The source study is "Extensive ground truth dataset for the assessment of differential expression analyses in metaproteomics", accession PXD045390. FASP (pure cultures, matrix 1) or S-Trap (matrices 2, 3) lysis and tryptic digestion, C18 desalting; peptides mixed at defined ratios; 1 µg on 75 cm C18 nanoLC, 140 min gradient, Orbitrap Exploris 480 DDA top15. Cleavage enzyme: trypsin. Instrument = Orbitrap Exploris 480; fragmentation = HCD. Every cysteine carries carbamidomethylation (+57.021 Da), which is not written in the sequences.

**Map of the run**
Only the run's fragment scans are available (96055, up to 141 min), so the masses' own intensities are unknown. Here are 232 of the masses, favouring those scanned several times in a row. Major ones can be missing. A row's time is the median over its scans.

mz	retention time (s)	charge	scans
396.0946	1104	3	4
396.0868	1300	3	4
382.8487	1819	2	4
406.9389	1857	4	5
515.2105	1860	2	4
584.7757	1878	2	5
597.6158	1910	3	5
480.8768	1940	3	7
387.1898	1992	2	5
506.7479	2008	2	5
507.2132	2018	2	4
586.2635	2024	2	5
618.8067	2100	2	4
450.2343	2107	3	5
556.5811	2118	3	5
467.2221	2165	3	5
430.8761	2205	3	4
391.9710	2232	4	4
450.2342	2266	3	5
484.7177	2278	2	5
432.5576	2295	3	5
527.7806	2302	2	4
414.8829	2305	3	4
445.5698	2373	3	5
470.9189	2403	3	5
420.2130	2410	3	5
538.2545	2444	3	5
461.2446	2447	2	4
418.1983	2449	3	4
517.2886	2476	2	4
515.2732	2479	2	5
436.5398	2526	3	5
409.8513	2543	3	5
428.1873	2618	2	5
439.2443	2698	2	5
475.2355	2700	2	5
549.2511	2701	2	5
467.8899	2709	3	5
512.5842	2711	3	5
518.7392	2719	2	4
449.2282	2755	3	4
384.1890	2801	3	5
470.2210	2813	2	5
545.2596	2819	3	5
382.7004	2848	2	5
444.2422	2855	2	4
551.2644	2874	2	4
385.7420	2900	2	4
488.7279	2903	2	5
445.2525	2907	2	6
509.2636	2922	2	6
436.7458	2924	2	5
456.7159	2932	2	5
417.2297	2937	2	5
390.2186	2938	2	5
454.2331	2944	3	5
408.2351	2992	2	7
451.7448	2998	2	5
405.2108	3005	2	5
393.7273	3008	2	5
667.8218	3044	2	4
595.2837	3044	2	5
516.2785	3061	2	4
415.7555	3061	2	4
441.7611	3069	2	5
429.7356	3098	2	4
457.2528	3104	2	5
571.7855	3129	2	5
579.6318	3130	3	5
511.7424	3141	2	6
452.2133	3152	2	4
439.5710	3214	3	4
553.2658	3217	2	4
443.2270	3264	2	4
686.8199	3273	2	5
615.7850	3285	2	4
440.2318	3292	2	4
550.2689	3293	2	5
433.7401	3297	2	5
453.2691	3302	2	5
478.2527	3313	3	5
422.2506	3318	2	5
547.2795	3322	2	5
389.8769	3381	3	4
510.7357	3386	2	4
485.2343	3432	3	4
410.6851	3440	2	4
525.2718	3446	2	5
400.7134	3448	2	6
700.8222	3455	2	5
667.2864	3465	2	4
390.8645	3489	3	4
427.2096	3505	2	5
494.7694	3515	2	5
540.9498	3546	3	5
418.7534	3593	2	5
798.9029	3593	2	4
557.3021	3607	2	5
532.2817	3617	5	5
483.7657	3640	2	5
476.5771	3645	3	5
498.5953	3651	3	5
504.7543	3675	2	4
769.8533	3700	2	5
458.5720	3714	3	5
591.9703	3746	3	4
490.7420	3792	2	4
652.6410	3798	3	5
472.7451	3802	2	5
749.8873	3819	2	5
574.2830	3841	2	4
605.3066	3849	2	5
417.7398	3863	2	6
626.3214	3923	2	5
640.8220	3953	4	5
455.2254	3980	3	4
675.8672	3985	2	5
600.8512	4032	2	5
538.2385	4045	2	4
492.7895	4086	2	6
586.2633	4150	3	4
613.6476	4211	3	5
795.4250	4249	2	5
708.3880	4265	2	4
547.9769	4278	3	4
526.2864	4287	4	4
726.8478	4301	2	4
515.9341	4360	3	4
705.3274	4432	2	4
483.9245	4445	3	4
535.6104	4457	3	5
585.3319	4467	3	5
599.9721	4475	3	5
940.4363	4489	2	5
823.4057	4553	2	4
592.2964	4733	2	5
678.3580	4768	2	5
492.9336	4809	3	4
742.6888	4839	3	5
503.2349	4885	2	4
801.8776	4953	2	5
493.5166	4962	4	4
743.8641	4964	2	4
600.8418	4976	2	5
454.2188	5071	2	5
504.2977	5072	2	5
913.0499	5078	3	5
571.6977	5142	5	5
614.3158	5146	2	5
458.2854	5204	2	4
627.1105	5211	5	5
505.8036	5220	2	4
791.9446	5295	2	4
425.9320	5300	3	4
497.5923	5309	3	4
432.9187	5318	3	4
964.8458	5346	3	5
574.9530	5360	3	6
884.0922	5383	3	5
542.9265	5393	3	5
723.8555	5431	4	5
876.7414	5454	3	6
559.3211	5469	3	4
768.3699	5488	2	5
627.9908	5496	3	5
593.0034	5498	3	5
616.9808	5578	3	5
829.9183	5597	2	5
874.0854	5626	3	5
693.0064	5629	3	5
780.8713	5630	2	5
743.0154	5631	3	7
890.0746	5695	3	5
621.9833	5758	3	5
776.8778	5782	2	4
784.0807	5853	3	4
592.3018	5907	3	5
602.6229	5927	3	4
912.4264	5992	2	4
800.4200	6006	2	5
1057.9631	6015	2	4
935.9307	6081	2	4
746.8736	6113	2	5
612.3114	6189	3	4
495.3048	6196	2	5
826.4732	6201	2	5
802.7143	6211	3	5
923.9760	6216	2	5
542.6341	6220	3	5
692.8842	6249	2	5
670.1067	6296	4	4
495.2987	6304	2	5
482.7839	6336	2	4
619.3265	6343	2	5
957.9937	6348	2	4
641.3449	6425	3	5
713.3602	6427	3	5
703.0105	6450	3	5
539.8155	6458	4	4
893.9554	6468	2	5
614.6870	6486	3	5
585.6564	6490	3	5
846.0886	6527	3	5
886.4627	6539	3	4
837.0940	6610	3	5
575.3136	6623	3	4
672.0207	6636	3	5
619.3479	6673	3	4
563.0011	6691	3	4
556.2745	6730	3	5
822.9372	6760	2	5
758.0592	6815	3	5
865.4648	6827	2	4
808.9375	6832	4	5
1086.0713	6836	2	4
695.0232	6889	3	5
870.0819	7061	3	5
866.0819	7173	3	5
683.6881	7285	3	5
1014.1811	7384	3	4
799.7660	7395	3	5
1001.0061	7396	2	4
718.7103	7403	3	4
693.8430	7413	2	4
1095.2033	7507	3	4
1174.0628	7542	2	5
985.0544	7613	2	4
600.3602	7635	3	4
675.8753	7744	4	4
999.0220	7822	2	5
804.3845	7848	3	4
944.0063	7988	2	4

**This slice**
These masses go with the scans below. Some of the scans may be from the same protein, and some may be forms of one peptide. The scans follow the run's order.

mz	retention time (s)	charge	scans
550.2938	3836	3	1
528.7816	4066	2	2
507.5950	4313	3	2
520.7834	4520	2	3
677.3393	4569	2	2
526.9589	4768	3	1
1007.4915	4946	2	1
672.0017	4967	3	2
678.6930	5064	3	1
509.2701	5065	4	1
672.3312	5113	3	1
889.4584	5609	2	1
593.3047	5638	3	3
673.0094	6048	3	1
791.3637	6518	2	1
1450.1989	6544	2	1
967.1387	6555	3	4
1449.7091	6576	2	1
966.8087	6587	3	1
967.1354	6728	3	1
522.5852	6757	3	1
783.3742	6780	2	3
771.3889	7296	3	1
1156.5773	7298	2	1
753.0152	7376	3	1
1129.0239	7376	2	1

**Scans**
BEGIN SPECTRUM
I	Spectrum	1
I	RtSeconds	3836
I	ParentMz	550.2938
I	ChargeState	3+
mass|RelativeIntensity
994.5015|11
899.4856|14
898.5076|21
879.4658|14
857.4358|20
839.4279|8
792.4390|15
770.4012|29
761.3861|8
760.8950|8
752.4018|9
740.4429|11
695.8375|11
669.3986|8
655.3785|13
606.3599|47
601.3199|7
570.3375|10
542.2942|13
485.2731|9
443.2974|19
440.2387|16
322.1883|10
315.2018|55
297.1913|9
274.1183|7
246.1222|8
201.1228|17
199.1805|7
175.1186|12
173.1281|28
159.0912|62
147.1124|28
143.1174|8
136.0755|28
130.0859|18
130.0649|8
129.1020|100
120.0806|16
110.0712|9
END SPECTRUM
Top hit: KLQDGLDSWYKPAK
Confidence: 50%
Other contenders: KLQDGIDSWYKPAK - 50%
Protein: Probable sugar-binding periplasmic protein (RL3359, Q1MDY1, Rhizobium johnstonii)
Matched peaks (best match):
* 129.1020 = y1-H2O
* 130.0859 = y1-NH3
* 136.0755 = immonium Y
* 147.1124 = y1
* 159.0912 = immonium W
* 201.1228 = y2-NH3
* 246.1222 = int. SW-CO
* 274.1183 = int. SW
* 297.1913 = y3-H2O
* 315.2018 = y3
* 440.2387 = y7(2+)
* 443.2974 = y4
* 485.2731 = b4
* 542.2942 = b5
* 606.3599 = y5
* 655.3785 = b6
* 695.8375 = y12-NH3(2+)
* 752.4018 = b7-H2O
* 760.8950 = y13(2+)
* 770.4012 = b7
* 792.4390 = y6
* 839.4279 = b8-H2O
* 857.4358 = b8
* 879.4658 = y7
* 994.5015 = y8
Likely co-fragmented peptide: SLSAAVNAPIR, 2+, precursor 549.82. Ions: y1 175.1186, y5 570.3375, y6 669.3986, y7 740.4429, y9 898.5076

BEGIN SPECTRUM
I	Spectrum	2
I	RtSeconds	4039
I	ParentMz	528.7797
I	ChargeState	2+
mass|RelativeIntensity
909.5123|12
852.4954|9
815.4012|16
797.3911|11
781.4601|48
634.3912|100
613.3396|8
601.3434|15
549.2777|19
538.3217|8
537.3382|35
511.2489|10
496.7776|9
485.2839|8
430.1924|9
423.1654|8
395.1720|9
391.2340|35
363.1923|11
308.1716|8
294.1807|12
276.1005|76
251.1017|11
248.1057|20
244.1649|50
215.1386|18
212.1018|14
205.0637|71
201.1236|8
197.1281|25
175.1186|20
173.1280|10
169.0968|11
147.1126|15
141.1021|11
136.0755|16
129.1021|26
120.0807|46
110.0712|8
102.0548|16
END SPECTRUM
Top hit: M[+15.9949]GAFPPPVPK
Confidence: 99%
Protein: Probable sugar-binding periplasmic protein (RL3359, Q1MDY1, Rhizobium johnstonii)
Matched peaks:
* 120.0807 = immonium F
* 129.1021 = y1-H2O
* 147.1126 = y1
* 197.1281 = int. PV
* 205.0637 = b2
* 212.1018 = b3-CH4SO
* 244.1649 = y2
* 248.1057 = a3
* 276.1005 = b3
* 294.1807 = int. PPV
* 391.2340 = y7(2+)
* 395.1720 = a4
* 423.1654 = b4
* 496.7776 = precursor-CH4SO(2+)
* 537.3382 = y5
* 634.3912 = y6
* 781.4601 = y7
* 852.4954 = y8
* 909.5123 = y9

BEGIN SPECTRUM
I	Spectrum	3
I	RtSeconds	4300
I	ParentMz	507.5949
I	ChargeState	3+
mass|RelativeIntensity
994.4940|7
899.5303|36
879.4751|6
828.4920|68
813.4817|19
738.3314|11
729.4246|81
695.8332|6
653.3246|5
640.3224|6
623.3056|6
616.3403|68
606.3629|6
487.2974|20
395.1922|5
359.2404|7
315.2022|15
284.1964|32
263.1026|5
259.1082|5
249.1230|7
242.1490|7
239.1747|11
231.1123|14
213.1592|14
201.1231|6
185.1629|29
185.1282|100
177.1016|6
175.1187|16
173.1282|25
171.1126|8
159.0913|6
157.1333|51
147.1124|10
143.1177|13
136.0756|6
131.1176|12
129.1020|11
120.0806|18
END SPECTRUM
Top hit: LQDGLDSWYKPAK
Confidence: 45%
Other contenders: LQDGIDSWYKPAK - 45%
Protein: Probable sugar-binding periplasmic protein (RL3359, Q1MDY1, Rhizobium johnstonii)
Matched peaks (best match):
* 129.1020 = y1-H2O
* 136.0756 = immonium Y
* 147.1124 = y1
* 159.0913 = immonium W
* 201.1231 = y2-NH3
* 242.1490 = b2
* 315.2022 = y3
* 606.3629 = y5
* 640.3224 = y11(2+)
* 695.8332 = y12-NH3(2+)
* 879.4751 = y7
* 994.4940 = y8

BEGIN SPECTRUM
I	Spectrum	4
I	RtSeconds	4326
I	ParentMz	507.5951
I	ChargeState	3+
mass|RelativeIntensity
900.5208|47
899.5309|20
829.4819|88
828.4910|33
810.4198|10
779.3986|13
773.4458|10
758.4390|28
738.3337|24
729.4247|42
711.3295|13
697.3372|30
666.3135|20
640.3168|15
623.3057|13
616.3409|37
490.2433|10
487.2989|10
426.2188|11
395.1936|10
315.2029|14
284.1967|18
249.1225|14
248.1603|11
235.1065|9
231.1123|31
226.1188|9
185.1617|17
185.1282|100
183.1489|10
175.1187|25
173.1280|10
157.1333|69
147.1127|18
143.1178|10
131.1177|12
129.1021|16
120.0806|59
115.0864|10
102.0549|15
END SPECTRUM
Top hit: LQDGLDSWYKPAK
Confidence: 45%
Other contenders: LQDGIDSWYKPAK - 45%
Protein: Probable sugar-binding periplasmic protein (RL3359, Q1MDY1, Rhizobium johnstonii)
Matched peaks (best match):
* 129.1021 = y1-H2O
* 147.1127 = y1
* 315.2029 = y3
* 640.3168 = y11(2+)
* 711.3295 = b7-H2O

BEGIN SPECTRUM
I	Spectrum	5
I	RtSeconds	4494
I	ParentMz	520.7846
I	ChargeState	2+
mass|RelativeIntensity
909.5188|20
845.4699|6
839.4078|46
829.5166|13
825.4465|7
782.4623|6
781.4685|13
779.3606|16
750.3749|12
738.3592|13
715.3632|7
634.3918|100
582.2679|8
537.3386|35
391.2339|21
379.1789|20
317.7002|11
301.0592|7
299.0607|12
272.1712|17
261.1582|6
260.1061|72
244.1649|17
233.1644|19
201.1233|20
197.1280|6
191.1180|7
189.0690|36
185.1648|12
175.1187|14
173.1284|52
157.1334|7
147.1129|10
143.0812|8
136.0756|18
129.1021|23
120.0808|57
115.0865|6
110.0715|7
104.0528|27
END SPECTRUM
Relative to scan 2, the neutral mass is about 15.99 Da lighter. The peaks in common include that scan's y1, y2, y5, y6, y7(2+) and y9. Moved by the same mass: scan 2's b2 to 189.0690, b3 to 260.1061.
Top hit: MGAFPPPVPK
Confidence: 99%
Protein: Probable sugar-binding periplasmic protein (RL3359, Q1MDY1, Rhizobium johnstonii)
Matched peaks:
* 104.0528 = immonium M
* 120.0808 = immonium F
* 129.1021 = y1-H2O
* 147.1129 = y1
* 189.0690 = b2
* 197.1280 = int. PV
* 244.1649 = y2
* 260.1061 = b3
* 317.7002 = y6(2+)
* 391.2339 = y7(2+)
* 537.3386 = y5
* 634.3918 = y6
* 909.5188 = y9

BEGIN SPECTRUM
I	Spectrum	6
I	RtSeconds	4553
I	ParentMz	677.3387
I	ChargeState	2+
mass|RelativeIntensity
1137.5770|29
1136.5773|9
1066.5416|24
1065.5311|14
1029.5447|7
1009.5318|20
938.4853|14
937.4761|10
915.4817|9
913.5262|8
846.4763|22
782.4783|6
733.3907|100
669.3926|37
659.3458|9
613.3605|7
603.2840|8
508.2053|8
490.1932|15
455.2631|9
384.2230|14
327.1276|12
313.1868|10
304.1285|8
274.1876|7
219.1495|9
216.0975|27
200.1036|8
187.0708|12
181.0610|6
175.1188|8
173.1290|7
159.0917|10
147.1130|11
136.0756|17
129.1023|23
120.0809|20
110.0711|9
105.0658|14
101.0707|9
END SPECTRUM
Top hit: ADGTYIPLAM[+15.9949]GTK
Confidence: 90%
Protein: Probable sugar-binding periplasmic protein (RL3359, Q1MDY1, Rhizobium johnstonii)
Matched peaks:
* 129.1023 = y1-H2O
* 136.0756 = immonium Y
* 147.1130 = y1
* 187.0708 = b2
* 216.0975 = a3
* 327.1276 = b4-H2O
* 490.1932 = b5-H2O
* 508.2053 = b5
* 603.2840 = b6-H2O
* 669.3926 = y7-CH4SO
* 733.3907 = y7
* 782.4783 = y8-CH4SO
* 846.4763 = y8
* 1009.5318 = y9

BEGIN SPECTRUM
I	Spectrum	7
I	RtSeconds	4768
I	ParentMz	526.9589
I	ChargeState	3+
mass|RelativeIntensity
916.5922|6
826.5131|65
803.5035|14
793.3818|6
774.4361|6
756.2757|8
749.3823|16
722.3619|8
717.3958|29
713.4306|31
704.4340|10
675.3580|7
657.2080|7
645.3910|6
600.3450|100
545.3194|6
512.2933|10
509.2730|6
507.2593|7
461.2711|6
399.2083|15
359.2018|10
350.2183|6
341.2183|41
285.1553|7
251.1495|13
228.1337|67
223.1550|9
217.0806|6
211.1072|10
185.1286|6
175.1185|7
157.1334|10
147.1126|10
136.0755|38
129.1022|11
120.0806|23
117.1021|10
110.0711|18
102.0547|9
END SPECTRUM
Top hit: IKADGTYIPLAMGTK
Confidence: 70%
Protein: Probable sugar-binding periplasmic protein (RL3359, Q1MDY1, Rhizobium johnstonii), if the peptide is right
Matched peaks:
* 129.1022 = y1-H2O
* 136.0755 = immonium Y
* 147.1126 = y1
* 359.2018 = y7(2+)
* 507.2593 = y5
* 717.3958 = y7
* 749.3823 = b7
Likely co-fragmented peptide: HLVPFTIVK, 2+, precursor 527.32. Ions: b2 251.1495, b3 350.2183, y6 704.4340, y7 803.5035, y8 916.5922

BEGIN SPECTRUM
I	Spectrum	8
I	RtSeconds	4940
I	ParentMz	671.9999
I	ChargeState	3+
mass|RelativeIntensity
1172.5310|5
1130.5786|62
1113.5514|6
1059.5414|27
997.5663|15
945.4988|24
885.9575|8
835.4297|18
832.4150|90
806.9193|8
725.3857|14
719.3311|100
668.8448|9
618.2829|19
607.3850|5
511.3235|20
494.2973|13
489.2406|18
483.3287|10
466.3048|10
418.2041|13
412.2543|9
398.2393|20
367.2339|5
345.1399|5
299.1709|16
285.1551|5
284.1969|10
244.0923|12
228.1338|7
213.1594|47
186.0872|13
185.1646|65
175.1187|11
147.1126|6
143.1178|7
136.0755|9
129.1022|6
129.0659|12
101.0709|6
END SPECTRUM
Top hit: AGDTGYISDHPDIGVALNAK
Confidence: 90%
Protein: Probable sugar-binding periplasmic protein (RL3359, Q1MDY1, Rhizobium johnstonii)
Matched peaks:
* 101.0709 = a2
* 129.0659 = b2
* 129.1022 = y1-H2O
* 136.0755 = immonium Y
* 147.1126 = y1
* 244.0923 = b3
* 345.1399 = b4
* 668.8448 = y13(2+)
* 725.3857 = y14(2+)
* 806.9193 = y15(2+)
* 835.4297 = y16(2+)
* 885.9575 = y17(2+)
* 997.5663 = y10
Likely co-fragmented peptide: LVANLITEAGADR, 2+, precursor 671.87. Ions: y1 175.1187, b2 213.1594, b3 284.1969, b4 398.2393, y4 418.2041, y5 489.2406, b5 511.3235, y6 618.2829, y7 719.3311, y8 832.4150, y9 945.4988, y10 1059.5414, y11 1130.5786

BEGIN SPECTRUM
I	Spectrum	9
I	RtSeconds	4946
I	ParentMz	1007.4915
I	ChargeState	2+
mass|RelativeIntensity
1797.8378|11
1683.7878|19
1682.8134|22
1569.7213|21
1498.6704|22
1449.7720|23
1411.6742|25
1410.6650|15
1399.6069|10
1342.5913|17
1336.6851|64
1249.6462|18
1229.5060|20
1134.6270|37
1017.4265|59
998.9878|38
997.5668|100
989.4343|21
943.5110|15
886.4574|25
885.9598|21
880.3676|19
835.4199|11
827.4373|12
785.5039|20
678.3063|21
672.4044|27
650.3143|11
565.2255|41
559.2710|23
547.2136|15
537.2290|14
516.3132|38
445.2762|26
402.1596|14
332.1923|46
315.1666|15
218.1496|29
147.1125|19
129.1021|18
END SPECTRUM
The same neutral mass as scan 8, in a different charge state and at about the same time. Shared peaks include scan 8's y1, y10 and y17(2+).
Top hit: AGDTGYISDHPDIGVALNAK
Confidence: 99%
Protein: Probable sugar-binding periplasmic protein (RL3359, Q1MDY1, Rhizobium johnstonii)
Matched peaks:
* 129.1021 = y1-H2O
* 147.1125 = y1
* 218.1496 = y2
* 315.1666 = y3-NH3
* 332.1923 = y3
* 402.1596 = b5
* 445.2762 = y4
* 516.3132 = y5
* 537.2290 = a6
* 547.2136 = b6-H2O
* 565.2255 = b6
* 650.3143 = a7
* 672.4044 = y7
* 678.3063 = b7
* 880.3676 = b9
* 885.9598 = y17(2+)
* 886.4574 = y17(2+) isotope
* 989.4343 = a10
* 997.5668 = y10
* 998.9878 = precursor-NH3(2+)
* 1017.4265 = b10
* 1134.6270 = y11
* 1229.5060 = b12
* 1249.6462 = y12
* 1336.6851 = y13
* 1342.5913 = b13
* 1399.6069 = b14
* 1449.7720 = y14
* 1498.6704 = b15
* 1569.7213 = b16
* 1682.8134 = b17

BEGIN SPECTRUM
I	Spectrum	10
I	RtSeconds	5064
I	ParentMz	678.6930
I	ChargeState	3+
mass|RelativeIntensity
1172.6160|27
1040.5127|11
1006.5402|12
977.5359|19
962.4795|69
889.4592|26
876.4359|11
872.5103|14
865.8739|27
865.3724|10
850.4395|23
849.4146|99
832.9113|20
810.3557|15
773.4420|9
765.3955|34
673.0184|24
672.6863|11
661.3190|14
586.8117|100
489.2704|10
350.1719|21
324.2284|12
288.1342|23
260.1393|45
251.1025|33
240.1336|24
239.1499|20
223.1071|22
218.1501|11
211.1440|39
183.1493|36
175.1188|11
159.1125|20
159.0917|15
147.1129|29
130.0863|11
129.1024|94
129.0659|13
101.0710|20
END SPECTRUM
Top hit: QKLTDADWVKPYEELAK
Confidence: 90%
Protein: Probable sugar-binding periplasmic protein (RL3359, Q1MDY1, Rhizobium johnstonii)
Matched peaks:
* 101.0710 = a1
* 129.1024 = y1-H2O
* 130.0863 = y1-NH3
* 147.1129 = y1
* 159.0917 = immonium W
* 218.1501 = y2
* 239.1499 = b2-H2O
* 240.1336 = b2-NH3
* 489.2704 = y8(2+)
* 672.6863 = precursor-H2O(3+)
* 673.0184 = precursor-NH3(3+)
* 832.9113 = y14(2+)
* 889.4592 = y15(2+)
* 977.5359 = y8
* 1040.5127 = b9-NH3

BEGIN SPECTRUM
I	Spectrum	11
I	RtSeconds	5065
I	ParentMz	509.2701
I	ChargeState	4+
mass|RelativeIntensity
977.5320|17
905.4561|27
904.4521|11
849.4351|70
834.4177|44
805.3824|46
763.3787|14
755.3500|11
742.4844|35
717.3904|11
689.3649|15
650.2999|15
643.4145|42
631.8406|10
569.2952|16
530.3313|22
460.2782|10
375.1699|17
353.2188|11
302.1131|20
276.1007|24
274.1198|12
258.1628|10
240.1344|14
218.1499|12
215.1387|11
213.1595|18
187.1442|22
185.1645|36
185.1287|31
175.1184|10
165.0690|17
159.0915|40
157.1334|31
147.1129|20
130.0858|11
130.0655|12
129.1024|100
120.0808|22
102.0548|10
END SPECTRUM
The same neutral mass as scan 10, in a different charge state and at about the same time. Shared peaks include scan 10's y1, y2 and y8.
Top hit: QKLTDADWVKPYEELAK
Confidence: 90%
Protein: Probable sugar-binding periplasmic protein (RL3359, Q1MDY1, Rhizobium johnstonii)
Matched peaks:
* 102.0548 = immonium E
* 120.0808 = b2-H2O(2+)
* 129.1024 = y1-H2O
* 130.0858 = y1-NH3
* 147.1129 = y1
* 159.0915 = immonium W
* 218.1499 = y2
* 240.1344 = b2-NH3
* 353.2188 = b3-NH3
* 460.2782 = y4
* 569.2952 = b5-NH3
* 631.8406 = y10(2+)
* 849.4351 = y7
* 977.5320 = y8
Likely co-fragmented peptide: M[+15.9949]QVILLER, 2+, precursor 509.29. Ions: y1 175.1184, b2 276.1007, b3 375.1699, y4 530.3313, y5 643.4145, y6 742.4844

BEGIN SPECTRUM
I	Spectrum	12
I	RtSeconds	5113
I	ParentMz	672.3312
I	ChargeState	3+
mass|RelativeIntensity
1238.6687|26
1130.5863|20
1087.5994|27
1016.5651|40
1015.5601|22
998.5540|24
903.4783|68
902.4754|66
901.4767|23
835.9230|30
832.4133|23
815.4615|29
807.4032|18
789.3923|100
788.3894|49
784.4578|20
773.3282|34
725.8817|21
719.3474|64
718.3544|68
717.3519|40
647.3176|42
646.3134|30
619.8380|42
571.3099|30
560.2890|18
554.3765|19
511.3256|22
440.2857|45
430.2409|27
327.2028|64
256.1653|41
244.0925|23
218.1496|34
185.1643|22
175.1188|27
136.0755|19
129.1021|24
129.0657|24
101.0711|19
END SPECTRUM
Against scan 8, the neutral mass is about 0.99 Da heavier. The peaks in common include scan 8's b2 and b3. Moved by the same mass, divided by the ion's charge: that scan's y10 to 998.5540, y14(2+) to 725.8817, y15(2+) to 807.4032, y16(2+) to 835.9230.
Top hit: AGDTGYISDHPDIGVALN[+0.9840]AK
Confidence: 80%
Protein: Probable sugar-binding periplasmic protein (RL3359, Q1MDY1, Rhizobium johnstonii), if the peptide is right
Matched peaks:
* 101.0711 = a2
* 129.0657 = b2
* 129.1021 = y1-H2O
* 136.0755 = immonium Y
* 218.1496 = y2
* 244.0925 = b3
* 725.8817 = y14(2+)
* 807.4032 = y15(2+)
* 835.9230 = y16(2+)
* 998.5540 = y10

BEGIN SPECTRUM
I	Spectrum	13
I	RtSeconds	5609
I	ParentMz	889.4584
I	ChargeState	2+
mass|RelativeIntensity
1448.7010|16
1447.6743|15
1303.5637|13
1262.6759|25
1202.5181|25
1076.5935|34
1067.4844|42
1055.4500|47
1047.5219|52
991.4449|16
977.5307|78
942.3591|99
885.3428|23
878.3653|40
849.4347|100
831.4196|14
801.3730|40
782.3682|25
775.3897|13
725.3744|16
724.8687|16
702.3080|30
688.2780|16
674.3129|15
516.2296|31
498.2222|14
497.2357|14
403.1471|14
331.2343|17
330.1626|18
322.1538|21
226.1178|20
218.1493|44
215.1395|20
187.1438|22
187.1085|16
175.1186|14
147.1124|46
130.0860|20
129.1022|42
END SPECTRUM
Against scan 11, this peptide measures about 256.15 Da lighter. Shared peaks include scan 11's y1, y2, y7 and y8.
Top hit: LTDADWVKPYEELAK
Confidence: 99%
Protein: Probable sugar-binding periplasmic protein (RL3359, Q1MDY1, Rhizobium johnstonii)
Matched peaks:
* 129.1022 = y1-H2O
* 130.0860 = y1-NH3
* 147.1124 = y1
* 187.1438 = a2
* 215.1395 = b2
* 218.1493 = y2
* 330.1626 = b3
* 331.2343 = y3
* 403.1471 = int. TDAD
* 498.2222 = b5-H2O
* 516.2296 = b5
* 674.3129 = a6
* 702.3080 = b6
* 724.8687 = y12(2+)
* 725.3744 = y12(2+) isotope
* 801.3730 = b7
* 831.4196 = y7-H2O
* 849.4347 = y7
* 977.5307 = y8
* 1076.5935 = y9
* 1262.6759 = y10
* 1447.6743 = b12

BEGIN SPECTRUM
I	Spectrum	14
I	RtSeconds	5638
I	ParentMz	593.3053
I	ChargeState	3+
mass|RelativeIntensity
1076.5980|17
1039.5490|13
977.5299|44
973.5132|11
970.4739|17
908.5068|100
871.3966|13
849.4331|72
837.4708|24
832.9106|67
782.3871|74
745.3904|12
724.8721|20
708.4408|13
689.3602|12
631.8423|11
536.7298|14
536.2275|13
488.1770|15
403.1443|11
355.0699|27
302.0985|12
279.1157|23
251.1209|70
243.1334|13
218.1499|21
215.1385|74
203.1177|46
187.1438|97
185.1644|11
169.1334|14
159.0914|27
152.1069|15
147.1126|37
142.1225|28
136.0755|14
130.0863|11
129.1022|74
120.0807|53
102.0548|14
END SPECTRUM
Same neutral mass as scan 13, in a different charge state and at about the same time. Recurring here: that scan's b2, y1, y2, y7, y8, y9 and y12(2+).
Top hit: LTDADWVKPYEELAK
Confidence: 99%
Protein: Probable sugar-binding periplasmic protein (RL3359, Q1MDY1, Rhizobium johnstonii)
Matched peaks:
* 102.0548 = immonium E
* 129.1022 = y1-H2O
* 130.0863 = y1-NH3
* 136.0755 = immonium Y
* 147.1126 = y1
* 159.0914 = immonium W
* 187.1438 = a2
* 215.1385 = b2
* 218.1499 = y2
* 243.1334 = int. EL
* 302.0985 = int. DAD
* 403.1443 = int. TDAD
* 488.1770 = int. DADW
* 631.8423 = y10(2+)
* 689.3602 = y11(2+)
* 724.8721 = y12(2+)
* 782.3871 = y13(2+)
* 832.9106 = y14(2+)
* 849.4331 = y7
* 977.5299 = y8
* 1076.5980 = y9

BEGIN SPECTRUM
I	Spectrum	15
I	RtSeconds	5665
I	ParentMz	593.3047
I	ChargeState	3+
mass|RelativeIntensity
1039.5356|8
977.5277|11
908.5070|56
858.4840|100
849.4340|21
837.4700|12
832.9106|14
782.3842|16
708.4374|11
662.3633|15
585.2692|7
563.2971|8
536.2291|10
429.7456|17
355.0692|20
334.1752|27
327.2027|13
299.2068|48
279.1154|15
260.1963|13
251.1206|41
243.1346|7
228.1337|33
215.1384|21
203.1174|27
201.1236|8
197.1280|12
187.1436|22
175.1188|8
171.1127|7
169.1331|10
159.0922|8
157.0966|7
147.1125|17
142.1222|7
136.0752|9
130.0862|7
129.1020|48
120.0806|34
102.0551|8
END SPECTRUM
The same precursor as scan 14 and at about the same time. The peaks in common include that scan's b2, y1, y7, y8, y13(2+) and y14(2+).
Top hit: LTDADWVKPYEELAK
Confidence: 90%
Protein: Probable sugar-binding periplasmic protein (RL3359, Q1MDY1, Rhizobium johnstonii)
Matched peaks:
* 102.0551 = immonium E
* 129.1020 = y1-H2O
* 130.0862 = y1-NH3
* 136.0752 = immonium Y
* 147.1125 = y1
* 159.0922 = immonium W
* 187.1436 = a2
* 197.1280 = b2-H2O
* 201.1236 = y2-NH3
* 215.1384 = b2
* 782.3842 = y13(2+)
* 832.9106 = y14(2+)
* 849.4340 = y7
* 977.5277 = y8
Likely co-fragmented peptide: LGGVPVVMLSGR, 2+, precursor 592.85. Ions: b2 171.1127, y1 175.1188, b3 228.1337, b4 327.2027, y5 563.2971, y6 662.3633, y8 858.4840

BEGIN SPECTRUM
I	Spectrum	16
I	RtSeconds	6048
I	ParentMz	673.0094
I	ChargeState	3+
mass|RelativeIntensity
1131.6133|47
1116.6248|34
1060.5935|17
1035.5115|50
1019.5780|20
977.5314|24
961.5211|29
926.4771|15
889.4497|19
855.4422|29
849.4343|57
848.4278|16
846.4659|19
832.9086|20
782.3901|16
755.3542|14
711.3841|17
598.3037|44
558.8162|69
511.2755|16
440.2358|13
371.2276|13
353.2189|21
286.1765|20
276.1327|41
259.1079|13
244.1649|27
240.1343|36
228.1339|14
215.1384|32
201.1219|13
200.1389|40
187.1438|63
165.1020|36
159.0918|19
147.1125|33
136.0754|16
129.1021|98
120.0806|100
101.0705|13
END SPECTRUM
Compared with scan 11, the neutral mass is about 17.04 Da lighter. Shared peaks include scan 11's y1, y7 and y8.
Top hit: [-17.0265]-QKLTDADWVKPYEELAK
Confidence: 90%
Protein: Probable sugar-binding periplasmic protein (RL3359, Q1MDY1, Rhizobium johnstonii)
Matched peaks:
* 101.0705 = immonium Q
* 129.1021 = y1-H2O
* 136.0754 = immonium Y
* 147.1125 = y1
* 159.0918 = immonium W
* 200.1389 = y2-H2O
* 201.1219 = y2-NH3
* 240.1343 = b2
* 353.2189 = b3
* 755.3542 = b7
* 782.3901 = y13(2+)
* 832.9086 = y14(2+)
* 849.4343 = y7
* 889.4497 = y15(2+)
* 977.5314 = y8

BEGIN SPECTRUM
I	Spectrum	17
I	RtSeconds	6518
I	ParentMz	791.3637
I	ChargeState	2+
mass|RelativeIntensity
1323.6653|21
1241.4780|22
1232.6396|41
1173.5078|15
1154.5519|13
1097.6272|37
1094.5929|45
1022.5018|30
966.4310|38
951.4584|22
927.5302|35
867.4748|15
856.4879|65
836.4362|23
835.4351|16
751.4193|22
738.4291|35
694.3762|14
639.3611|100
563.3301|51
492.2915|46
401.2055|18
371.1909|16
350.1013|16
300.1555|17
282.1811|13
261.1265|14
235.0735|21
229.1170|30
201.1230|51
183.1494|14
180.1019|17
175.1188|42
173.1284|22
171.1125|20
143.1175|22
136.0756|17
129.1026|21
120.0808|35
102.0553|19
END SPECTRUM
Top hit: M[+15.9949]SDPLAQEFVSWR
Confidence: 90%
Protein: Probable sugar-binding periplasmic protein (RL3359, Q1MDY1, Rhizobium johnstonii)
Matched peaks:
* 102.0553 = immonium E
* 120.0808 = immonium F
* 175.1188 = y1
* 235.0735 = b2
* 350.1013 = b3
* 951.4584 = y7
* 1022.5018 = y8
* 1232.6396 = y10
Likely co-fragmented peptide: LSVQYHDEDEGDDEVFGFLR, 3+, precursor 790.69. Ions: b2 201.1230, y4 492.2915, y5 639.3611, y6 738.4291, y7 867.4748, y10 1154.5519

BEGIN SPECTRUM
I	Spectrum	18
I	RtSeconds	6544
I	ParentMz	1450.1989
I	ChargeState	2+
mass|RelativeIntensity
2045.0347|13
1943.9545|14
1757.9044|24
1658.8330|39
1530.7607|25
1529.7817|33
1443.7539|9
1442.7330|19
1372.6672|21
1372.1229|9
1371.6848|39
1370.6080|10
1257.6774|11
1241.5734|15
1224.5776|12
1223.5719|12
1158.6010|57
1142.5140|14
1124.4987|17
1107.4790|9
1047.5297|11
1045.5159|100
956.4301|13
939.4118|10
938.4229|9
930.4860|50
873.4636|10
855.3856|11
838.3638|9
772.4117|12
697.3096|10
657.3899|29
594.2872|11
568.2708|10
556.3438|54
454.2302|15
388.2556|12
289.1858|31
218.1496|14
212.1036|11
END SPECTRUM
Top hit: GTPNLENETWVESANVIN[+0.9840]GTDTPAVAAK
Confidence: 99%
Protein: Probable sugar-binding periplasmic protein (RL3359, Q1MDY1, Rhizobium johnstonii)
Matched peaks:
* 212.1036 = int. PN
* 218.1496 = y2
* 289.1858 = y3
* 388.2556 = y4
* 454.2302 = int. PNLE
* 556.3438 = y6
* 568.2708 = int. PNLEN
* 594.2872 = b6-H2O
* 657.3899 = y7
* 697.3096 = int. PNLENE
* 772.4117 = y8
* 838.3638 = b8-NH3
* 855.3856 = b8
* 873.4636 = y9
* 930.4860 = y10
* 938.4229 = b9-H2O
* 939.4118 = b9-NH3
* 956.4301 = b9
* 1045.5159 = y11
* 1124.4987 = b10-H2O
* 1142.5140 = b10
* 1158.6010 = y12
* 1223.5719 = b11-H2O
* 1224.5776 = b11-H2O isotope
* 1241.5734 = b11
* 1257.6774 = y13
* 1370.6080 = b12
* 1371.6848 = y14
* 1442.7330 = y15
* 1529.7817 = y16
* 1658.8330 = y17
* 1757.9044 = y18
* 1943.9545 = y19
* 2045.0347 = y20

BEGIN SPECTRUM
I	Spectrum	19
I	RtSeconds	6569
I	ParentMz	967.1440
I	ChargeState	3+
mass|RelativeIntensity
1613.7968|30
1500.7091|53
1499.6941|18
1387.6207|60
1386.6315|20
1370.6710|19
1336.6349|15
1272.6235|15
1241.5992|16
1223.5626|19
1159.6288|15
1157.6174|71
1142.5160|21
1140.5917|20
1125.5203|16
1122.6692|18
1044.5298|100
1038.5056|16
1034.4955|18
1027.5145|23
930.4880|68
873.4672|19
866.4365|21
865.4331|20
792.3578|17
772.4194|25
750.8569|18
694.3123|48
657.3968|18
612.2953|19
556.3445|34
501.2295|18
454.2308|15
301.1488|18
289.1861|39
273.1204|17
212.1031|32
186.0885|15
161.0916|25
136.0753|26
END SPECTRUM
Top hit: GTPNLENETWVESANVINGTDTPAVAAK isolated at M+1
Confidence: 90%
Protein: Probable sugar-binding periplasmic protein (RL3359, Q1MDY1, Rhizobium johnstonii)
Matched peaks:
* 186.0885 = int. AN
* 212.1031 = int. PN
* 273.1204 = int. SAN
* 289.1861 = y3
* 454.2308 = int. PNLE
* 556.3445 = y6
* 612.2953 = b6
* 657.3968 = y7
* 772.4194 = y8
* 873.4672 = y9
* 930.4880 = y10
* 1027.5145 = y11-NH3
* 1044.5298 = y11
* 1140.5917 = y12-NH3
* 1142.5160 = b10
* 1157.6174 = y12
* 1223.5626 = b11-H2O
* 1370.6710 = y26(2+)

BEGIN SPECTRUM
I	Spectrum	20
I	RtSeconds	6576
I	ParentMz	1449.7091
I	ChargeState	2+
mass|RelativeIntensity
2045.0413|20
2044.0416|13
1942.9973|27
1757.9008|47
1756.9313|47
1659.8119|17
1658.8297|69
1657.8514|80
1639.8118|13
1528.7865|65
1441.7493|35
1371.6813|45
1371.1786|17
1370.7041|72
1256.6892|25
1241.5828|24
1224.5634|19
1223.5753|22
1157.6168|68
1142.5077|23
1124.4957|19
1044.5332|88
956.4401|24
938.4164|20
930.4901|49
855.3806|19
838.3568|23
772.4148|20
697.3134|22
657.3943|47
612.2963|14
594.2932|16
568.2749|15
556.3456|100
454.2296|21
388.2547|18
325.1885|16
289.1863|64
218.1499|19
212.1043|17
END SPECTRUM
Relative to scan 18, the neutral mass is about 0.98 Da lighter. The peaks in common include that scan's b11, y2, y3, y4, y6, y7, y8 and y10. Shifted by that mass: that scan's y11 to 1044.5332, y12 to 1157.6168, y13 to 1256.6892, y14 to 1370.7041, y15 to 1441.7493.
Top hit: GTPNLENETWVESANVINGTDTPAVAAK
Confidence: 99%
Protein: Probable sugar-binding periplasmic protein (RL3359, Q1MDY1, Rhizobium johnstonii)
Matched peaks:
* 212.1043 = int. PN
* 218.1499 = y2
* 289.1863 = y3
* 325.1885 = int. PNL
* 388.2547 = y4
* 454.2296 = int. PNLE
* 556.3456 = y6
* 568.2749 = int. PNLEN
* 594.2932 = b6-H2O
* 612.2963 = b6
* 657.3943 = y7
* 697.3134 = int. PNLENE
* 772.4148 = y8
* 838.3568 = b8-NH3
* 855.3806 = b8
* 930.4901 = y10
* 938.4164 = b9-H2O
* 956.4401 = b9
* 1044.5332 = y11
* 1124.4957 = b10-H2O
* 1142.5077 = b10
* 1157.6168 = y12
* 1223.5753 = b11-H2O
* 1224.5634 = b11-NH3
* 1241.5828 = b11
* 1256.6892 = y13
* 1370.7041 = y14
* 1441.7493 = y15
* 1528.7865 = y16
* 1639.8118 = y17-H2O
* 1657.8514 = y17
* 1756.9313 = y18
* 1942.9973 = y19
* 2044.0416 = y20
* 2045.0413 = y20 isotope

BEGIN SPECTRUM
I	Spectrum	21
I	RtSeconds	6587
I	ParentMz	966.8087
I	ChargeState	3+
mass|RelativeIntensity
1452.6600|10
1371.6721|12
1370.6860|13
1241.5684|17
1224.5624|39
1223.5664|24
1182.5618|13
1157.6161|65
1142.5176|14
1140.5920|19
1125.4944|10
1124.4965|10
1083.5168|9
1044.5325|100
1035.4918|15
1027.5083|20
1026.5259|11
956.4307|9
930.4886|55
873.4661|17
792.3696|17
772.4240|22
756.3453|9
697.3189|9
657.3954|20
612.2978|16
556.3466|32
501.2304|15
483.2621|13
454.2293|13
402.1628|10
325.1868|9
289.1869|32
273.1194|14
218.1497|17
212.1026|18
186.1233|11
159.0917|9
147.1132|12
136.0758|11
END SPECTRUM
The same neutral mass as scan 20, in a different charge state and at about the same time. Recurring here: that scan's y2, y3, y6, y7, y8, y10, y11 and y12.
Top hit: GTPNLENETWVESANVINGTDTPAVAAK
Confidence: 99%
Protein: Probable sugar-binding periplasmic protein (RL3359, Q1MDY1, Rhizobium johnstonii)
Matched peaks:
* 147.1132 = y1
* 159.0917 = immonium W
* 212.1026 = int. PN
* 218.1497 = y2
* 273.1194 = int. SAN
* 289.1869 = y3
* 325.1868 = int. PNL
* 402.1628 = int. ESAN
* 454.2293 = int. PNLE
* 483.2621 = b5
* 556.3466 = y6
* 612.2978 = b6
* 657.3954 = y7
* 697.3189 = int. PNLENE
* 772.4240 = y8
* 873.4661 = y9
* 930.4886 = y10
* 956.4307 = b9
* 1026.5259 = y11-H2O
* 1027.5083 = y11-NH3
* 1044.5325 = y11
* 1124.4965 = b10-H2O
* 1125.4944 = b10-NH3
* 1140.5920 = y12-NH3
* 1142.5176 = b10
* 1157.6161 = y12
* 1223.5664 = b11-H2O
* 1224.5624 = b11-NH3
* 1241.5684 = b11
* 1370.6860 = y26(2+)

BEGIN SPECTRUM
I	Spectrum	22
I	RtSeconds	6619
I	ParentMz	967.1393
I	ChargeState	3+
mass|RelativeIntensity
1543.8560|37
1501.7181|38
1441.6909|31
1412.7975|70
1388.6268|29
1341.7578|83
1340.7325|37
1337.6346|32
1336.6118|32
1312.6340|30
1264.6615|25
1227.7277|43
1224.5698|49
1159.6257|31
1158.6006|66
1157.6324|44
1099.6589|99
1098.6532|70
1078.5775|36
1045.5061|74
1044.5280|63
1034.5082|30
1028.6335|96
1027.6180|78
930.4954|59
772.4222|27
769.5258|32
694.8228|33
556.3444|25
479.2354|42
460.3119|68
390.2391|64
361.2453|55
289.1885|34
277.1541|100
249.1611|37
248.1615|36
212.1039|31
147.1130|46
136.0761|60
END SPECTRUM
Same neutral mass as scan 18, at another charge. Recurring here: that scan's y3, y6, y8, y10, y11 and y12.
Top hit: GTPNLENETWVESANVIN[+0.9840]GTDTPAVAAK
Confidence: 60%
Other contenders: GTPNLENETWVESANVINGTDTPAVAAK isolated at M+1 - 5%
Protein: Probable sugar-binding periplasmic protein (RL3359, Q1MDY1, Rhizobium johnstonii), if the peptide is right
Matched peaks (best match):
* 147.1130 = y1
* 289.1885 = y3
* 556.3444 = y6
* 772.4222 = y8
* 930.4954 = y10
* 1045.5061 = y11
* 1158.6006 = y12
* 1224.5698 = b11-NH3

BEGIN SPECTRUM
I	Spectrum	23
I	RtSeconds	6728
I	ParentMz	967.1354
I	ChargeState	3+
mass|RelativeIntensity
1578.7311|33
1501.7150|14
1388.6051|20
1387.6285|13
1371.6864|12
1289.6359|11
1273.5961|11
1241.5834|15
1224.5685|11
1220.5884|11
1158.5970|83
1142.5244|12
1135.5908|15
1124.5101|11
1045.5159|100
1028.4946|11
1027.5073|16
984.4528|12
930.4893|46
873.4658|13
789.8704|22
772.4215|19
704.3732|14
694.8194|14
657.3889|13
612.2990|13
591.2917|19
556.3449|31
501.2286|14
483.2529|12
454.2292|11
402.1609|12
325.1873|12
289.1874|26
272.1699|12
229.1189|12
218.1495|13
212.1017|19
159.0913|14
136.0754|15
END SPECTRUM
Same neutral mass as scan 18, at another charge, but 3 min later. Shared peaks include that scan's y3, y6, y7, y8, y9, y10, y11 and y12.
Top hit: GTPNLENETWVESANVIN[+0.9840]GTDTPAVAAK
Confidence: 99%
Protein: Probable sugar-binding periplasmic protein (RL3359, Q1MDY1, Rhizobium johnstonii)
Matched peaks:
* 159.0913 = immonium W
* 212.1017 = int. PN
* 218.1495 = y2
* 229.1189 = int. VE
* 289.1874 = y3
* 325.1873 = int. PNL
* 402.1609 = int. ESAN
* 454.2292 = int. PNLE
* 483.2529 = b5
* 556.3449 = y6
* 612.2990 = b6
* 657.3889 = y7
* 772.4215 = y8
* 873.4658 = y9
* 930.4893 = y10
* 1027.5073 = y11-H2O
* 1028.4946 = y11-NH3
* 1045.5159 = y11
* 1124.5101 = b10-H2O
* 1142.5244 = b10
* 1158.5970 = y12
* 1241.5834 = b11

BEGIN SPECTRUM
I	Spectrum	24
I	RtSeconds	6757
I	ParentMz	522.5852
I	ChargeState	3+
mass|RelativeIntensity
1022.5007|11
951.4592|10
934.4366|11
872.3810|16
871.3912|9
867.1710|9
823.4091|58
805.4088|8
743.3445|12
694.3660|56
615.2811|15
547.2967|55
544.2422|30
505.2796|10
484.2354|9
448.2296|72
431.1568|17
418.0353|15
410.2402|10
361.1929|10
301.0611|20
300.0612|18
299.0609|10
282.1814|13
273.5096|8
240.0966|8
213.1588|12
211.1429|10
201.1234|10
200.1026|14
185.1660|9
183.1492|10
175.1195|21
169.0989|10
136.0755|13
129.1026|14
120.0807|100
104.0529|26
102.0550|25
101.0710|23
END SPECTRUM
Compared with scan 17, this peptide measures about 15.98 Da lighter. Recurring here: scan 17's y1, y7 and y8.
Top hit: MSDPLAQEFVSWR
Confidence: 99%
Protein: Probable sugar-binding periplasmic protein (RL3359, Q1MDY1, Rhizobium johnstonii)
Matched peaks:
* 101.0710 = immonium Q
* 102.0550 = immonium E
* 104.0529 = immonium M
* 120.0807 = immonium F
* 175.1195 = y1
* 183.1492 = int. PL-CO
* 200.1026 = int. AQ
* 211.1429 = int. PL
* 282.1814 = int. PLA
* 361.1929 = y2
* 410.2402 = int. PLAQ
* 431.1568 = b4
* 448.2296 = y3
* 544.2422 = b5
* 547.2967 = y4
* 615.2811 = b6
* 694.3660 = y5
* 743.3445 = b7
* 805.4088 = y6-H2O
* 823.4091 = y6
* 872.3810 = b8
* 934.4366 = y7-NH3
* 951.4592 = y7
* 1022.5007 = y8

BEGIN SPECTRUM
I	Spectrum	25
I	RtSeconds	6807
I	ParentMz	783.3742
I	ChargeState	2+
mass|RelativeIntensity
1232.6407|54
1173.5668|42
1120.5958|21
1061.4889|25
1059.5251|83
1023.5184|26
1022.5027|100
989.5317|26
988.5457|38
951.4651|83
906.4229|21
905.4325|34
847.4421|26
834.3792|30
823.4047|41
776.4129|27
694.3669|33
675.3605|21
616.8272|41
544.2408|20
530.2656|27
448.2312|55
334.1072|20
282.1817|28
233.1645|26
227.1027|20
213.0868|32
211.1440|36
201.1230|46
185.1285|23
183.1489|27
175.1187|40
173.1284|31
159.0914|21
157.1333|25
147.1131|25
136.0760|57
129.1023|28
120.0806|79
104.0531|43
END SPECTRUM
Same neutral mass as scan 24, at another charge. Recurring here: scan 24's b5, y1, y3, y5, y6, y7 and y8.
Top hit: MSDPLAQEFVSWR
Confidence: 99%
Protein: Probable sugar-binding periplasmic protein (RL3359, Q1MDY1, Rhizobium johnstonii)
Matched peaks:
* 104.0531 = immonium M
* 120.0806 = immonium F
* 157.1333 = int. LA-CO
* 159.0914 = immonium W
* 175.1187 = y1
* 183.1489 = int. PL-CO
* 185.1285 = int. LA
* 211.1440 = int. PL
* 213.0868 = int. DP
* 282.1817 = int. PLA
* 334.1072 = b3
* 448.2312 = y3
* 530.2656 = y4-NH3
* 544.2408 = b5
* 616.8272 = y10(2+)
* 694.3669 = y5
* 823.4047 = y6
* 951.4651 = y7
* 1022.5027 = y8
* 1232.6407 = y10

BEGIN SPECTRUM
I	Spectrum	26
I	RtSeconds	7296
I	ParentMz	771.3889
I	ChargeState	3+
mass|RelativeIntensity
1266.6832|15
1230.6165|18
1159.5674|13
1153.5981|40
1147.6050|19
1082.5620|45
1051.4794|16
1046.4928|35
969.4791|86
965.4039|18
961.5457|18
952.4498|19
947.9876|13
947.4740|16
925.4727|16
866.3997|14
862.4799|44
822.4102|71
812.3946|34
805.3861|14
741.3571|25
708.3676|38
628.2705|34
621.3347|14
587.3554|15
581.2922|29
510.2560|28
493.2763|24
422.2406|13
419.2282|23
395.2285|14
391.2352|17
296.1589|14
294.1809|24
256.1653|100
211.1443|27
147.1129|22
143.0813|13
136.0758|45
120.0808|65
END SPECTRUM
Top hit: AAIYPAGSWEIALFNSQAQFK
Confidence: 90%
Protein: Probable sugar-binding periplasmic protein (RL3359, Q1MDY1, Rhizobium johnstonii)
Matched peaks:
* 120.0808 = immonium F
* 136.0758 = immonium Y
* 143.0813 = b2
* 147.1129 = y1
* 256.1653 = b3
* 294.1809 = y2
* 391.2352 = a4
* 419.2282 = b4
* 422.2406 = y3
* 493.2763 = y4
* 621.3347 = y5
* 628.2705 = int. PAGSWE
* 708.3676 = y6
* 805.3861 = y7-NH3
* 822.4102 = y7
* 947.4740 = y17(2+)
* 952.4498 = y8-NH3
* 969.4791 = y8
* 1046.4928 = b10
* 1082.5620 = y9
* 1153.5981 = y10
* 1159.5674 = b11
* 1230.6165 = b12
* 1266.6832 = y11

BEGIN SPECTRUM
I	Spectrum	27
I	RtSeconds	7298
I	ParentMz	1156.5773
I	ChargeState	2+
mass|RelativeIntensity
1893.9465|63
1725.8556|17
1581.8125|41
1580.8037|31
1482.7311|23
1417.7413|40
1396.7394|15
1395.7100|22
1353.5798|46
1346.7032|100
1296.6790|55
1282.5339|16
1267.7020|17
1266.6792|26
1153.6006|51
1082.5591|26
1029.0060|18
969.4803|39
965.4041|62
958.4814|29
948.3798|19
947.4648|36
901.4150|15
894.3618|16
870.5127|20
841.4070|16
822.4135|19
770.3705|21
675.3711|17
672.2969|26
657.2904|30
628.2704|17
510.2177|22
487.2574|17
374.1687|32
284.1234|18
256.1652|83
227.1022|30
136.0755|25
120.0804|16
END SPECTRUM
Same neutral mass as scan 26, at another charge and at about the same time. The peaks in common include that scan's b3, y7, y8, y9, y10, y11 and y17(2+).
Top hit: AAIYPAGSWEIALFNSQAQFK
Confidence: 90%
Protein: Probable sugar-binding periplasmic protein (RL3359, Q1MDY1, Rhizobium johnstonii)
Matched peaks:
* 120.0804 = immonium F
* 136.0755 = immonium Y
* 256.1652 = b3
* 628.2704 = int. PAGSWE
* 822.4135 = y7
* 947.4648 = y17(2+)
* 969.4803 = y8
* 1029.0060 = y18(2+)
* 1082.5591 = y9
* 1153.6006 = y10
* 1266.6792 = y11
* 1395.7100 = y12
* 1581.8125 = y13
* 1725.8556 = y15
* 1893.9465 = y17
Likely co-fragmented peptide: AQGPTM[+15.9949]EYAPGYAPADPEFIAV, 2+, precursor 1156.03. Ions: y6 675.3711, b8 894.3618, y9 958.4814, b9 965.4041, b12 1282.5339, b13 1353.5798

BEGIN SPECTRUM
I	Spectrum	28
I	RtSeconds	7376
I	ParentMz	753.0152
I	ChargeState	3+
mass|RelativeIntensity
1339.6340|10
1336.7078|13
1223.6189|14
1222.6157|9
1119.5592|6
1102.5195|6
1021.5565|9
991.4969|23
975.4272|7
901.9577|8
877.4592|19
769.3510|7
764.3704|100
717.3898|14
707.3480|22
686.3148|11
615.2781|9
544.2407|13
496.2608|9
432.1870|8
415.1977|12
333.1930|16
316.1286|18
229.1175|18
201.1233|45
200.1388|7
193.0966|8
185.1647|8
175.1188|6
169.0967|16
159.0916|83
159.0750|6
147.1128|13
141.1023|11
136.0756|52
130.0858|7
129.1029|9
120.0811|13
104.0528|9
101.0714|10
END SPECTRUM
Top hit: DLWEAATMGYQNIGPNYWK
Confidence: 99%
Protein: Probable sugar-binding periplasmic protein (RL3359, Q1MDY1, Rhizobium johnstonii)
Matched peaks:
* 101.0714 = immonium Q
* 104.0528 = immonium M
* 129.1029 = y1-H2O
* 130.0858 = y1-NH3
* 136.0756 = immonium Y
* 147.1128 = y1
* 159.0916 = immonium W
* 201.1233 = a2
* 229.1175 = b2
* 316.1286 = int. WE
* 333.1930 = y2
* 415.1977 = b3
* 432.1870 = int. GPNY
* 496.2608 = y3
* 544.2407 = b4
* 615.2781 = b5
* 686.3148 = b6
* 707.3480 = y5
* 764.3704 = y6
* 769.3510 = b7-H2O
* 877.4592 = y7
* 975.4272 = b9
* 991.4969 = y8
* 1102.5195 = y9-NH3
* 1119.5592 = y9
* 1339.6340 = y11

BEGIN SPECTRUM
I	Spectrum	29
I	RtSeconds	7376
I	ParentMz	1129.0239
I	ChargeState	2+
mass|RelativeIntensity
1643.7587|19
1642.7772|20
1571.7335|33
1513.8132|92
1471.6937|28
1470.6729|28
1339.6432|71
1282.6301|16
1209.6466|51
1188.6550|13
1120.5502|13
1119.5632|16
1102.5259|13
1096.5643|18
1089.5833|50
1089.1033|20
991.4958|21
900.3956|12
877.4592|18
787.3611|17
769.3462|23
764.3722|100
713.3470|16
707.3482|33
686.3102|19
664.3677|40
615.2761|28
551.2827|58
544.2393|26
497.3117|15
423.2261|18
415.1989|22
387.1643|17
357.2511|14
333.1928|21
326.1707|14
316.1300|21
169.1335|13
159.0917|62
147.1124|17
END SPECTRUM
The same neutral mass as scan 28, in a different charge state and at about the same time. Shared peaks include scan 28's y1, y2, y5, y6, y7, y8, y9 and y11.
Top hit: DLWEAATMGYQNIGPNYWK
Confidence: 99%
Protein: Probable sugar-binding periplasmic protein (RL3359, Q1MDY1, Rhizobium johnstonii)
Matched peaks:
* 147.1124 = y1
* 159.0917 = immonium W
* 316.1300 = int. WE
* 333.1928 = y2
* 387.1643 = int. WEA
* 415.1989 = b3
* 544.2393 = b4
* 615.2761 = b5
* 686.3102 = b6
* 707.3482 = y5
* 764.3722 = y6
* 769.3462 = b7-H2O
* 787.3611 = b7
* 877.4592 = y7
* 900.3956 = b8-H2O
* 991.4958 = y8
* 1102.5259 = y9-NH3
* 1119.5632 = y9
* 1282.6301 = y10
* 1339.6432 = y11
* 1470.6729 = y12
* 1571.7335 = y13
* 1642.7772 = y14
Likely co-fragmented peptide: ALAQLPQTDSALPPVEQIPVEVGTLTDSGTPIK, 3+, precursor 1129.27. Ions: y3 357.2511, b5 497.3117, y11 1089.5833, b11 1096.5643, b12 1209.6466, y15 1513.8132

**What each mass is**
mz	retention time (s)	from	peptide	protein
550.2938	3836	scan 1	KLQDGLDSWYKPAK (I or L uncertain)	Probable sugar-binding periplasmic protein (Q1MDY1)
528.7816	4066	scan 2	M[+15.9949]GAFPPPVPK	Probable sugar-binding periplasmic protein (Q1MDY1)
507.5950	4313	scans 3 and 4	LQDGLDSWYKPAK (I or L uncertain)	Probable sugar-binding periplasmic protein (Q1MDY1)
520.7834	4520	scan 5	MGAFPPPVPK	Probable sugar-binding periplasmic protein (Q1MDY1)
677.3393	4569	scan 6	ADGTYIPLAM[+15.9949]GTK	Probable sugar-binding periplasmic protein (Q1MDY1)
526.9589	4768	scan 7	IKADGTYIPLAMGTK (uncertain)	Probable sugar-binding periplasmic protein (Q1MDY1), if the peptide is right
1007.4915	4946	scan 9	AGDTGYISDHPDIGVALNAK	Probable sugar-binding periplasmic protein (Q1MDY1)
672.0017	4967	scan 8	AGDTGYISDHPDIGVALNAK	Probable sugar-binding periplasmic protein (Q1MDY1)
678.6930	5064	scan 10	QKLTDADWVKPYEELAK	Probable sugar-binding periplasmic protein (Q1MDY1)
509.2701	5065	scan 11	QKLTDADWVKPYEELAK	Probable sugar-binding periplasmic protein (Q1MDY1)
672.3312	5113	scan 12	AGDTGYISDHPDIGVALN[+0.9840]AK (uncertain)	Probable sugar-binding periplasmic protein (Q1MDY1), if the peptide is right
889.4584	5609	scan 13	LTDADWVKPYEELAK	Probable sugar-binding periplasmic protein (Q1MDY1)
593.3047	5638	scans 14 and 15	LTDADWVKPYEELAK	Probable sugar-binding periplasmic protein (Q1MDY1)
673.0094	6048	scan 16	[-17.0265]-QKLTDADWVKPYEELAK	Probable sugar-binding periplasmic protein (Q1MDY1)
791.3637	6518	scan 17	M[+15.9949]SDPLAQEFVSWR	Probable sugar-binding periplasmic protein (Q1MDY1)
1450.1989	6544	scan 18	GTPNLENETWVESANVIN[+0.9840]GTDTPAVAAK	Probable sugar-binding periplasmic protein (Q1MDY1)
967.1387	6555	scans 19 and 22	GTPNLENETWVESANVINGTDTPAVAAK isolated at M+1	Probable sugar-binding periplasmic protein (Q1MDY1)
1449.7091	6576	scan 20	GTPNLENETWVESANVINGTDTPAVAAK	Probable sugar-binding periplasmic protein (Q1MDY1)
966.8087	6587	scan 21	GTPNLENETWVESANVINGTDTPAVAAK	Probable sugar-binding periplasmic protein (Q1MDY1)
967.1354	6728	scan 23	GTPNLENETWVESANVIN[+0.9840]GTDTPAVAAK	Probable sugar-binding periplasmic protein (Q1MDY1)
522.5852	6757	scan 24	MSDPLAQEFVSWR	Probable sugar-binding periplasmic protein (Q1MDY1)
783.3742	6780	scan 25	MSDPLAQEFVSWR	Probable sugar-binding periplasmic protein (Q1MDY1)
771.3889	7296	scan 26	AAIYPAGSWEIALFNSQAQFK	Probable sugar-binding periplasmic protein (Q1MDY1)
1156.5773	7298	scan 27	AAIYPAGSWEIALFNSQAQFK	Probable sugar-binding periplasmic protein (Q1MDY1)
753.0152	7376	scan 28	DLWEAATMGYQNIGPNYWK	Probable sugar-binding periplasmic protein (Q1MDY1)
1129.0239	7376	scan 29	DLWEAATMGYQNIGPNYWK	Probable sugar-binding periplasmic protein (Q1MDY1)

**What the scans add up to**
- Scans 1, 2, 3, 4, 5, 6, 8, 9, 10, 11, 13, 14, 15, 16, 17, 18, 19, 20, 21, 23, 24, 25, 26, 27, 28 and 29: 11 peptides of Probable sugar-binding periplasmic protein (RL3359, Q1MDY1, Rhizobium johnstonii). These scans cover residues 173-204, 217-233, 259-309, 349-361 and 378-419 of its 419 residues. Scans 7, 12 and 22 may belong here too.